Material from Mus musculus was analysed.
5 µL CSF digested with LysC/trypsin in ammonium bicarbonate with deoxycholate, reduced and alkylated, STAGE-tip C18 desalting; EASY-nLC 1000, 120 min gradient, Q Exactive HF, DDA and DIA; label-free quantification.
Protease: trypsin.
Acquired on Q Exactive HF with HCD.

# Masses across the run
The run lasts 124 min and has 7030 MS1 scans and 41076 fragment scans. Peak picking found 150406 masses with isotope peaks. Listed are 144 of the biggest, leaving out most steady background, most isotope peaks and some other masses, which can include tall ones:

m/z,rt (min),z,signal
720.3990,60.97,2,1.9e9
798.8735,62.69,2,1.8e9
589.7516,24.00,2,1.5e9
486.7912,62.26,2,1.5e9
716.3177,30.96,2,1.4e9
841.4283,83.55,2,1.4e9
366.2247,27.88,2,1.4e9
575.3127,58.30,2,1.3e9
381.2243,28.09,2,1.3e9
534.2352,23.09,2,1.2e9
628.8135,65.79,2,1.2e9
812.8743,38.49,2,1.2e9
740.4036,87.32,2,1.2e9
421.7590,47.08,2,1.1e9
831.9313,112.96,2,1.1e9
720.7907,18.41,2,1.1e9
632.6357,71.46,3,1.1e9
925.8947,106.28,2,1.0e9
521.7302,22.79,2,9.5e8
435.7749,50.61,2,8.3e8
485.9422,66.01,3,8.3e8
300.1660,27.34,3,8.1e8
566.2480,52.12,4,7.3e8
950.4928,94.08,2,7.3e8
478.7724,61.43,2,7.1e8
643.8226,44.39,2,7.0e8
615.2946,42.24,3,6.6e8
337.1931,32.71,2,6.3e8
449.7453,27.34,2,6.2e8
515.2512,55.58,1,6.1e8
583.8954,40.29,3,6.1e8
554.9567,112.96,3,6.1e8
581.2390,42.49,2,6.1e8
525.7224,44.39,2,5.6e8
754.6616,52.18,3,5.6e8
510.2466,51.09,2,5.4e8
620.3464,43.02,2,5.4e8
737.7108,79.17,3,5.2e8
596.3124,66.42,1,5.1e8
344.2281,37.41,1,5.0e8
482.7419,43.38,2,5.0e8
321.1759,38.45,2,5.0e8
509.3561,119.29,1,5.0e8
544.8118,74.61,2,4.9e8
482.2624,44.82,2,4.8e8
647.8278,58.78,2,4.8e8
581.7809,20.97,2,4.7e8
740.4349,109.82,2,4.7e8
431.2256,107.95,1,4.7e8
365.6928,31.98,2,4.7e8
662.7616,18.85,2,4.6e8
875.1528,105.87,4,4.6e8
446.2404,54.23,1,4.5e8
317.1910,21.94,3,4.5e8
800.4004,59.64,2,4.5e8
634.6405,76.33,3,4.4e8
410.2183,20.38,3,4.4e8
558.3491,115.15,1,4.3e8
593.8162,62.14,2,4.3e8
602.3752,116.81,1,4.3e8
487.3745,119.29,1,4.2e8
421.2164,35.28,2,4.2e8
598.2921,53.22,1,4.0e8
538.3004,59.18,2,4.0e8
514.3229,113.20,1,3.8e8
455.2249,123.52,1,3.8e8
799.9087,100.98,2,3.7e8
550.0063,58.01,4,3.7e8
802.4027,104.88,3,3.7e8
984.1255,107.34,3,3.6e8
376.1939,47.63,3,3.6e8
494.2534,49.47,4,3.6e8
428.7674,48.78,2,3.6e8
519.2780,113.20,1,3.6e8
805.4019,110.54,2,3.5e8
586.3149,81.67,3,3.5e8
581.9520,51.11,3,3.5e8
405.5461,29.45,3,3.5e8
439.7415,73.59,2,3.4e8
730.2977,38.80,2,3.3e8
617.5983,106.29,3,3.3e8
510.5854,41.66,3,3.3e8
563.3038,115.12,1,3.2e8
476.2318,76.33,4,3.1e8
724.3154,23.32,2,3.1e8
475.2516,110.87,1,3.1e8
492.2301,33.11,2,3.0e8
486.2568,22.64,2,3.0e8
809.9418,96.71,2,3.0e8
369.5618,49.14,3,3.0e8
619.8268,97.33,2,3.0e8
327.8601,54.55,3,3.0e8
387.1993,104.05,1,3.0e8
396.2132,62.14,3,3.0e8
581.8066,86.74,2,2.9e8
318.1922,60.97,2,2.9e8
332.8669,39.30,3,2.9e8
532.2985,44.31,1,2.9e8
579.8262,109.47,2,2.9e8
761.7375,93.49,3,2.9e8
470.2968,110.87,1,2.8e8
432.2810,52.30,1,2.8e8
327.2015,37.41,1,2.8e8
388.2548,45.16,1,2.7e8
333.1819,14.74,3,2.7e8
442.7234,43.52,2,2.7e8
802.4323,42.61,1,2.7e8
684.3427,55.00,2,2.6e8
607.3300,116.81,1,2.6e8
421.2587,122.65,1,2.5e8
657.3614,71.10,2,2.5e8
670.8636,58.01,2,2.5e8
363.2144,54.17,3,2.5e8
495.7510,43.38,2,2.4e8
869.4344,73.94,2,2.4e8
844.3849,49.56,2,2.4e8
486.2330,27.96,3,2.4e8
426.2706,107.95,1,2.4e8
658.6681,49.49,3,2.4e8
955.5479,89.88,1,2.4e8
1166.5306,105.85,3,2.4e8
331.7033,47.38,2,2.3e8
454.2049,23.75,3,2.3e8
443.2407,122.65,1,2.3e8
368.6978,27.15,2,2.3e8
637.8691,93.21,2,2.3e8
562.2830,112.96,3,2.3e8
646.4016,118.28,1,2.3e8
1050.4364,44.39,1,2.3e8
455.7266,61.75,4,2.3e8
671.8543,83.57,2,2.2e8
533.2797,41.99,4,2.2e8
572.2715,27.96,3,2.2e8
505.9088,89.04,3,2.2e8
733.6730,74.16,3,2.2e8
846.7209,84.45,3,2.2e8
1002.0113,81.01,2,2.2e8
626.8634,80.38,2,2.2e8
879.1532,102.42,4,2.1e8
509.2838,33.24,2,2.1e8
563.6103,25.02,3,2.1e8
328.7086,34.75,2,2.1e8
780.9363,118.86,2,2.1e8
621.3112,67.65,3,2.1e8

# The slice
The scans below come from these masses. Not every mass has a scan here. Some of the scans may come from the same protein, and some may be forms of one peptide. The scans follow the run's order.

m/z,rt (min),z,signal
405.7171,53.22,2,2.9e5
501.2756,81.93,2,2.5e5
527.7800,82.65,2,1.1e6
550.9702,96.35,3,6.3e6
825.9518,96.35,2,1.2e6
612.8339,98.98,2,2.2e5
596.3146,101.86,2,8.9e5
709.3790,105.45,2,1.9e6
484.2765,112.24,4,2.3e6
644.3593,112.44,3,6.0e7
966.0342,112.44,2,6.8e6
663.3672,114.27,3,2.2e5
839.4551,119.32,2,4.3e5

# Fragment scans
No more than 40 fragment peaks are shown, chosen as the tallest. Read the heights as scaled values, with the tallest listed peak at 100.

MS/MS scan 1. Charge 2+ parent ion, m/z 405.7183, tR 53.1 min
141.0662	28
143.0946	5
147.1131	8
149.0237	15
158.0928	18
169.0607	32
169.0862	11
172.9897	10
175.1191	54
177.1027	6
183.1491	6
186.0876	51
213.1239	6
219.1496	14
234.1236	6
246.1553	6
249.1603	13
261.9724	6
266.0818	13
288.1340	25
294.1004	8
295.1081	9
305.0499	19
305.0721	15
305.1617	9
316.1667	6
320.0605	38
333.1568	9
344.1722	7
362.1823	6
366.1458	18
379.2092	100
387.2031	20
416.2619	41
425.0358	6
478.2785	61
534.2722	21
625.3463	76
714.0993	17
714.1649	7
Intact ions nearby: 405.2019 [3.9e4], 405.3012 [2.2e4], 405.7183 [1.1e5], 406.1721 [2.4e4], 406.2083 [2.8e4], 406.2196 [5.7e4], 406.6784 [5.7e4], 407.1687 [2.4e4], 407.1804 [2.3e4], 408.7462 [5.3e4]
Plausible peptides:
1) ANFVGFR, probable, 95%
Protein: Angiotensinogen (Agt, P11859)
Peaks accounted for:
158.0928: a2
169.0607: b2-17
175.1191: y1
186.0876: b2
305.1617: a3
333.1568: b3
362.1823: y3-17
379.2092: y3
478.2785: y4
625.3463: y5

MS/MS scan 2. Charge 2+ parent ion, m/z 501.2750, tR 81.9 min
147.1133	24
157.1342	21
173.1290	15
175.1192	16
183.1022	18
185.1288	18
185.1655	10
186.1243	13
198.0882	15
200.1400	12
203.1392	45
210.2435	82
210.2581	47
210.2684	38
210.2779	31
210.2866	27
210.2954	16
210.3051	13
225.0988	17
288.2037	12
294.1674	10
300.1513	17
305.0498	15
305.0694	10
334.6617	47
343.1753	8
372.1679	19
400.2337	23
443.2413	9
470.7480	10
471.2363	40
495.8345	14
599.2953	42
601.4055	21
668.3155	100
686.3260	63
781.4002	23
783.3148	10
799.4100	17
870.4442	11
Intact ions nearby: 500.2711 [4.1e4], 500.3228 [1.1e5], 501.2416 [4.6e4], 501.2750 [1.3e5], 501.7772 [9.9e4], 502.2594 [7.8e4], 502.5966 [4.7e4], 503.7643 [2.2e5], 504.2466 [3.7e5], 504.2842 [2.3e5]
Plausible peptides:
1) HSFVQSLAL, secure, 99%
Protein: Angiotensinogen (Agt, P11859)
Peaks accounted for:
185.1288: y2-18
203.1392: y2
225.0988: b2
300.1513: b5^2
334.6617: b6-18^2
372.1679: b3
443.2413: a4
471.2363: b4
599.2953: b5
668.3155: b6-18
686.3260: b6
781.4002: b7-18
799.4100: b7
870.4442: b8

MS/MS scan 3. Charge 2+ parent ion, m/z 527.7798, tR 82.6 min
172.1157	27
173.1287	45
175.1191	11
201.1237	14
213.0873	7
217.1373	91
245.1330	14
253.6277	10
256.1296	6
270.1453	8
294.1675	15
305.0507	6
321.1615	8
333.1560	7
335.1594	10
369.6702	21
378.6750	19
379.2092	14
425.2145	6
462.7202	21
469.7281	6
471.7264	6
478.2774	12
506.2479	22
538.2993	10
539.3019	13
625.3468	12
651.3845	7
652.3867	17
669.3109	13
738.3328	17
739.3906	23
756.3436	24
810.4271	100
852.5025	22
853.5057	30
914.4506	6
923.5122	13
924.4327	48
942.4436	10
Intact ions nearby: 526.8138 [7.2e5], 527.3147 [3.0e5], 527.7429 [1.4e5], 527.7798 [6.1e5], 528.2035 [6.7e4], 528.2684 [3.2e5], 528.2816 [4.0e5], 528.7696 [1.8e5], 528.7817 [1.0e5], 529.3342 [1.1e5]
Against scan 1, this peptide measures about 244.12 Da heavier. The peaks in common include scan 1's y1, y3, y4 and y5.
Plausible peptides:
1) MIANFVGFR, secure, 99%
Protein: Angiotensinogen (Agt, P11859)
Peaks accounted for:
175.1191: y1
217.1373: a2
245.1330: b2
333.1560: internal ANF
379.2092: y3
478.2774: y4
625.3468: y5
739.3906: y6
810.4271: y7
923.5122: y8

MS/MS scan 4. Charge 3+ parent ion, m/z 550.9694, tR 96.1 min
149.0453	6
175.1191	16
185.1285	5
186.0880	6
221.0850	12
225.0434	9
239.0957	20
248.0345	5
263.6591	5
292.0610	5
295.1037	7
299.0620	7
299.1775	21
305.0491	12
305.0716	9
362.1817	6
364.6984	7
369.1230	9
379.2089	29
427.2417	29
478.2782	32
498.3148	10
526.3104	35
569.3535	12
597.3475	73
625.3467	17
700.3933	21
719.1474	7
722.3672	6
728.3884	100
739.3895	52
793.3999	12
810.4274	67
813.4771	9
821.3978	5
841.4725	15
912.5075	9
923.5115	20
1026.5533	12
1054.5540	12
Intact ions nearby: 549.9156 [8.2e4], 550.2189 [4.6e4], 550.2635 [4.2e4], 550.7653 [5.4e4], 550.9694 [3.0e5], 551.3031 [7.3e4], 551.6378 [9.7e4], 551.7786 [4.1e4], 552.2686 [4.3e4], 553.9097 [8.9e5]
Relative to scan 3, this peptide measures about 596.34 Da heavier. Shared peaks include scan 3's y1, y3, y4, y5, y6, y7 and y8. Shifted by that mass: that scan's b2 to 841.4725 (b8 here).
Plausible peptides:
1) RAAQVAMIANFVGFR, secure, 99%
Protein: Angiotensinogen (Agt, P11859)
Peaks accounted for:
175.1191: y1
185.1285: internal IA
186.0880: internal AN
263.6591: b5^2
362.1817: y3-17
364.6984: b7^2
379.2089: y3
427.2417: b4
478.2782: y4
498.3148: a5
526.3104: b5
569.3535: a6
597.3475: b6
625.3467: y5
700.3933: a7
722.3672: y6-17
728.3884: b7
739.3895: y6
793.3999: y7-17
810.4274: y7
813.4771: a8
841.4725: b8
912.5075: b9
923.5115: y8
1026.5533: b10
1054.5540: y9

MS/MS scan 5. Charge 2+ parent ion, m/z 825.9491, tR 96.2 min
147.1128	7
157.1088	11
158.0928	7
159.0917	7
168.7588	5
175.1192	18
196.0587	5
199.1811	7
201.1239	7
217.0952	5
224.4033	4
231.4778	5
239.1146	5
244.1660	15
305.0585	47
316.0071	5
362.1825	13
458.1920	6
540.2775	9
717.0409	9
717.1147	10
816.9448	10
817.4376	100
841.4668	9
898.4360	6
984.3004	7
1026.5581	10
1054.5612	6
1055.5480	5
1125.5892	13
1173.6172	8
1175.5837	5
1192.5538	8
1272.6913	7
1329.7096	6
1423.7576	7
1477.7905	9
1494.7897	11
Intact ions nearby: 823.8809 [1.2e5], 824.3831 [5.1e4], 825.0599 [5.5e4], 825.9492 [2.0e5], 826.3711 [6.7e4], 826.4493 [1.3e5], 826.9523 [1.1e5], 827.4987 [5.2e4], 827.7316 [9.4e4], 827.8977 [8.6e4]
The same neutral mass as scan 4, in a different charge state and at about the same time. The peaks in common include that scan's b8, b10, y1 and y9.
Plausible peptides:
1) RAAQVAMIANFVGFR, secure, 99%
Protein: Angiotensinogen (Agt, P11859)
Peaks accounted for:
157.1088: y1-18
158.0928: y1-17
175.1192: y1
362.1825: y3-17
816.9448: precursor-18^2
817.4376: precursor-17^2
841.4668: b8
1026.5581: b10
1054.5612: y9
1125.5892: y10
1173.6172: b11
1272.6913: b12
1329.7096: b13
1423.7576: y13
1494.7897: y14

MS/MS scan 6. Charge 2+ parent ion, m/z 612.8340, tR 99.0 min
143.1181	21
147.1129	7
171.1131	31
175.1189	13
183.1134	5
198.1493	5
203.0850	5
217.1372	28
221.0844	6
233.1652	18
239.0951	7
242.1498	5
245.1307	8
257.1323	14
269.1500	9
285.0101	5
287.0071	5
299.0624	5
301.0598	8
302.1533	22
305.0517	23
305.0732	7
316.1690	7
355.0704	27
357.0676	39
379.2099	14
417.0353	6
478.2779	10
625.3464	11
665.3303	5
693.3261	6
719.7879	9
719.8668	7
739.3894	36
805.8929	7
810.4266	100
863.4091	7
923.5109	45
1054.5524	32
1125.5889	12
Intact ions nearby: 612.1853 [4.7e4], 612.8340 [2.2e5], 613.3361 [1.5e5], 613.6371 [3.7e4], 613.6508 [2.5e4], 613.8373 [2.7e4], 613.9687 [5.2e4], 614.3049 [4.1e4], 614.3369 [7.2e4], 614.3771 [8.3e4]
Against scan 3, the neutral mass is about 170.11 Da heavier. The peaks in common include that scan's y1, y3, y4, y5, y6, y7 and y8.
Plausible peptides:
1) VAMIANFVGFR, secure, 99%
Protein: Angiotensinogen (Agt, P11859)
Peaks accounted for:
143.1181: a2
171.1131: b2
175.1189: y1
203.0850: internal AM
217.1372: internal MI-28
245.1307: internal MI
302.1533: b3
316.1690: internal AMI
379.2099: y3
478.2779: y4
625.3464: y5
739.3894: y6
810.4266: y7
923.5109: y8
1054.5524: y9
1125.5889: y10

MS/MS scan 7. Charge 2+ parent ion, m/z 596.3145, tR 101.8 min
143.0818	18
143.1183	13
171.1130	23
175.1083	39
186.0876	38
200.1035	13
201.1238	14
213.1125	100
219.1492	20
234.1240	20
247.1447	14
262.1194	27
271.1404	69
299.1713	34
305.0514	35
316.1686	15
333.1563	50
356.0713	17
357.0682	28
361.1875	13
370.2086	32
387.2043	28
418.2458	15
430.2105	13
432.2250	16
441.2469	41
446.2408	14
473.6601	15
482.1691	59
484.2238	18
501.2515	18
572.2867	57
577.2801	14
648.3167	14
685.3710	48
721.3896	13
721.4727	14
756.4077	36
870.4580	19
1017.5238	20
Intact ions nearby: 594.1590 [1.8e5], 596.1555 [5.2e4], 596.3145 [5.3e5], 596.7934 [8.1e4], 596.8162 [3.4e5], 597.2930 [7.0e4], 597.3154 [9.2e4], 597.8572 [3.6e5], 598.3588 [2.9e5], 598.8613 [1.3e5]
Plausible peptides:
1) AAQVAMIANFVG, secure, 99%
Protein: Angiotensinogen (Agt, P11859)
Peaks accounted for:
143.0818: b2
175.1083: y2
271.1404: b3
299.1713: internal AQV
316.1686: internal AMI
333.1563: internal ANF
361.1875: internal NFV
370.2086: b4
387.2043: internal AMIA
430.2105: internal QVAM
432.2250: internal ANFV
441.2469: b5
446.2408: internal IANF
572.2867: b6
685.3710: b7
756.4077: b8
870.4580: b9
1017.5238: b10

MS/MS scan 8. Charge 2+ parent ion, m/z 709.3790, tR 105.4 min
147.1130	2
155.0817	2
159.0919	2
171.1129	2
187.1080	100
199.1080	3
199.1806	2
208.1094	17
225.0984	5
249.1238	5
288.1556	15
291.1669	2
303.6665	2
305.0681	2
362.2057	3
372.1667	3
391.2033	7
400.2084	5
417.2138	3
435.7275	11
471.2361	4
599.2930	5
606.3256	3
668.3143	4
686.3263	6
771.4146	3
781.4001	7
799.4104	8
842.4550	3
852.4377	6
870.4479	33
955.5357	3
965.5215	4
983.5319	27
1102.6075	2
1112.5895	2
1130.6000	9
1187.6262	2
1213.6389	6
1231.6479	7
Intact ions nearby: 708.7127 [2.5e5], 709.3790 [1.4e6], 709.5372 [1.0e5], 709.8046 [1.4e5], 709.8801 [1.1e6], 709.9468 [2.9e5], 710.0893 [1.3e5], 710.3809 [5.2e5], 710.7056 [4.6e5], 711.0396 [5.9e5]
Compared with scan 2, this peptide measures about 416.21 Da heavier. Recurring here: that scan's b2, b3, b4, b5, b6, b7 and b8.
Plausible peptides:
1) HSFVQSLALFTPA, secure, 99%
Protein: Angiotensinogen (Agt, P11859)
Peaks accounted for:
171.1129: internal TP-28
187.1080: y2
199.1080: internal TP
225.0984: b2
249.1238: internal FT
288.1556: y3
362.2057: internal LFT
372.1667: b3
391.2033: b7-18^2
400.2084: b7^2
417.2138: y4-18
435.7275: b8^2
471.2361: b4
599.2930: b5
668.3143: b6-18
686.3263: b6
771.4146: a7
781.4001: b7-18
799.4104: b7
842.4550: a8
852.4377: b8-18
870.4479: b8
955.5357: a9
965.5215: b9-18
983.5319: b9
1102.6075: a10
1112.5895: b10-18
1130.6000: b10
1213.6389: b11-18
1231.6479: b11

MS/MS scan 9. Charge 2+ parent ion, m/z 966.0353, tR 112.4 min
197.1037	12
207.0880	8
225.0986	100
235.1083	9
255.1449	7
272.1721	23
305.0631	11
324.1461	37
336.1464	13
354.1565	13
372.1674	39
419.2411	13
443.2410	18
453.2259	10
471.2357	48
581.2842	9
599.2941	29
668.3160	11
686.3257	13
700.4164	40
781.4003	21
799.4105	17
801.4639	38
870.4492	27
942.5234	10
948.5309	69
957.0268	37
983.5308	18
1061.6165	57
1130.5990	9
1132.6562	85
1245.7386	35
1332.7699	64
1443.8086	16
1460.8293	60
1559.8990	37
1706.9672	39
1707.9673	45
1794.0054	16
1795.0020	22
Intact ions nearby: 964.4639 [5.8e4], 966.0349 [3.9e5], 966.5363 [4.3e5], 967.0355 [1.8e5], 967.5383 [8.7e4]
Compared with scan 8, the neutral mass is about 513.31 Da heavier. Shared peaks include that scan's b3, b4, b5, b6, b7, b8, b9 and b10. Moved by the same mass: that scan's y2 to 700.4164 (y6 here), y3 to 801.4639 (y7 here).
Plausible peptides:
1) HSFVQSLALFTPALFPR, secure, 99%
Protein: Angiotensinogen (Agt, P11859)
Peaks accounted for:
197.1037: a2
207.0880: b2-18
225.0986: b2
235.1083: internal SF
255.1449: y2-17
272.1721: y2
354.1565: b3-18
372.1674: b3
419.2411: y3
443.2410: a4
453.2259: b4-18
471.2357: b4
581.2842: b5-18
599.2941: b5
668.3160: b6-18
686.3257: b6
700.4164: y6
781.4003: b7-18
799.4105: b7
801.4639: y7
870.4492: b8
948.5309: y8
957.0268: precursor-18^2
983.5308: b9
1061.6165: y9
1130.5990: b10
1132.6562: y10
1245.7386: y11
1332.7699: y12
1443.8086: y13-17
1460.8293: y13
1559.8990: y14
1706.9672: y15
1707.9673: y15 iso1
1794.0054: y16
1795.0020: y16 iso1

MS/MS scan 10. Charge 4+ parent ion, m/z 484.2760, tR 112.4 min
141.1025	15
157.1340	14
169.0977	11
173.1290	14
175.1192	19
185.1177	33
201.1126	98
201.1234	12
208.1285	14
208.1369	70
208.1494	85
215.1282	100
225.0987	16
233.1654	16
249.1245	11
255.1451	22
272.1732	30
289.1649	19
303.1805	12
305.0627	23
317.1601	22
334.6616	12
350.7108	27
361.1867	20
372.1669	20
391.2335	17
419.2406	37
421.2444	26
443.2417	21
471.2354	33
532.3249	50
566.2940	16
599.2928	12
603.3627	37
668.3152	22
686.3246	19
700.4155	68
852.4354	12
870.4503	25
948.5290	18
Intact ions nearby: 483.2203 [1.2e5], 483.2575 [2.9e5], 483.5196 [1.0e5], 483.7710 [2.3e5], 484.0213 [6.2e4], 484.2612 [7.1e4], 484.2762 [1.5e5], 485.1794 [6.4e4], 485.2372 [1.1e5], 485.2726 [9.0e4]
Plausible peptides:
1) HSFVQSLALFTPALFPR isolated at M+3, probable, 90%
Protein: Angiotensinogen (Agt, P11859)
Peaks accounted for:
141.1025: internal PA-28
169.0977: internal PA
173.1290: internal SL-28
175.1192: y1
201.1234: internal SL
225.0987: b2
249.1245: internal FT
255.1451: y2-17
272.1732: y2
334.6616: b6-18^2
350.7108: y6^2
372.1669: b3
419.2406: y3
443.2417: a4
471.2354: b4
532.3249: y4
599.2928: b5
603.3627: y5
668.3152: b6-18
686.3246: b6
700.4155: y6
852.4354: b8-18
870.4503: b8
948.5290: y8

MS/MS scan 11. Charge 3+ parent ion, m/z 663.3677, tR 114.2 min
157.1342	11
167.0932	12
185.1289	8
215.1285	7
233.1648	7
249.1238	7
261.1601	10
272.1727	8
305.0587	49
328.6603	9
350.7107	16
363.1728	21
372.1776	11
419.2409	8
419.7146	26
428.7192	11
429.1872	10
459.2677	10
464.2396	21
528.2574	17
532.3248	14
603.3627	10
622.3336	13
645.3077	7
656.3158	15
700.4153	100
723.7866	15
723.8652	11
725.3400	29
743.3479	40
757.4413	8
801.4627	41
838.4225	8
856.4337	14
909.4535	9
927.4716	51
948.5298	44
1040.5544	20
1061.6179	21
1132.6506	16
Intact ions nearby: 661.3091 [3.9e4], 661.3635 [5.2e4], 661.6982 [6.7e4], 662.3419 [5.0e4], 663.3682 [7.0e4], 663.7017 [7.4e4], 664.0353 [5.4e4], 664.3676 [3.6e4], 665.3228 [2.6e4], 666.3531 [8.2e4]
Plausible peptides:
1) H[Carbamidomethyl]SFVQSLALFTPALFPR, uncertain, 40%
2) [Carbamidomethyl]-HSFVQSLALFTPALFPR, outside chance, 30%
The site of the modification is ambiguous.
Protein: Angiotensinogen (Agt, P11859), if the peptide is right
Peaks accounted for (top candidate):
157.1342: internal LA-28
167.0932: a1
185.1289: internal LA
233.1648: internal LF-28
249.1238: internal FT
261.1601: internal LF
272.1727: y2
328.6603: b5^2
350.7107: y6^2
363.1728: b6-18^2
372.1776: b6^2
419.2409: y3
419.7146: b7-18^2
428.7192: b7^2
429.1872: b3
464.2396: b8^2
528.2574: b4
532.3248: y4
603.3627: y5
656.3158: b5
700.4153: y6
725.3400: b6-18
743.3479: b6
801.4627: y7
838.4225: b7-18
856.4337: b7
909.4535: b8-18
927.4716: b8
948.5298: y8
1040.5544: b9
1061.6179: y9
1132.6506: y10

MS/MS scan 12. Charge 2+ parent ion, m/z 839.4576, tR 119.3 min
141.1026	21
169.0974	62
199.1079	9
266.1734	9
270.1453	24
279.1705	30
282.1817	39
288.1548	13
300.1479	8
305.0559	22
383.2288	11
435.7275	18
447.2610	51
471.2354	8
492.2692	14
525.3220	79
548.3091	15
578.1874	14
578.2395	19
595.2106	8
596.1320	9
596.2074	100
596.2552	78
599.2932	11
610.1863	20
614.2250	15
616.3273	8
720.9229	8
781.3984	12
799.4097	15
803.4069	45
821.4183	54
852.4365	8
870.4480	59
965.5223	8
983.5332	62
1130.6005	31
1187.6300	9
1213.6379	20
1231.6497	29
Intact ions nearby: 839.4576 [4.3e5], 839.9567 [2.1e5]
Compared with scan 9, the neutral mass is about 253.16 Da lighter. Shared peaks include scan 9's b4, b5, b7, b8, b9 and b10. Shifted by that mass: scan 9's y6 to 447.2610 (y4 here), y7 to 548.3091 (y5 here).
Plausible peptides:
1) HSFVQSLALFTPALF, secure, 99%
Protein: Angiotensinogen (Agt, P11859)
Peaks accounted for:
270.1453: internal TPA
279.1705: y2
282.1817: internal PAL
383.2288: internal TPAL
435.7275: b8^2
447.2610: y4
471.2354: b4
492.2692: b9^2
548.3091: y5
599.2932: b5
616.3273: b11^2
781.3984: b7-18
799.4097: b7
852.4365: b8-18
870.4480: b8
965.5223: b9-18
983.5332: b9
1130.6005: b10
1213.6379: b11-18
1231.6497: b11

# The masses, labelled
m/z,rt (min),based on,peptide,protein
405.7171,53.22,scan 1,ANFVGFR,Agt
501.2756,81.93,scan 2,HSFVQSLAL,Agt
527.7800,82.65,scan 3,MIANFVGFR,Agt
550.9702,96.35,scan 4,RAAQVAMIANFVGFR,Agt
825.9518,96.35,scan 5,RAAQVAMIANFVGFR,Agt
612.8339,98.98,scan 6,VAMIANFVGFR,Agt
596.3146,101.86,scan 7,AAQVAMIANFVG,Agt
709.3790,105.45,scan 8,HSFVQSLALFTPA,Agt
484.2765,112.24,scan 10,HSFVQSLALFTPALFPR isolated at M+3,Agt
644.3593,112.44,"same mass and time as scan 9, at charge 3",HSFVQSLALFTPALFPR,Agt
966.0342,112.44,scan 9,HSFVQSLALFTPALFPR,Agt
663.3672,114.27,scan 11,H[Carbamidomethyl]SFVQSLALFTPALFPR (only a guess),"Agt, if the peptide is right"
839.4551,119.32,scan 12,HSFVQSLALFTPALF,Agt

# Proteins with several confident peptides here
- Scans 1, 2, 3, 4, 5, 6, 7, 8, 9, 10 and 12: 9 peptides of Angiotensinogen (Agt, P11859). These scans cover residues 93-107 and 211-227 of its 477 residues. Scan 11 may belong here too.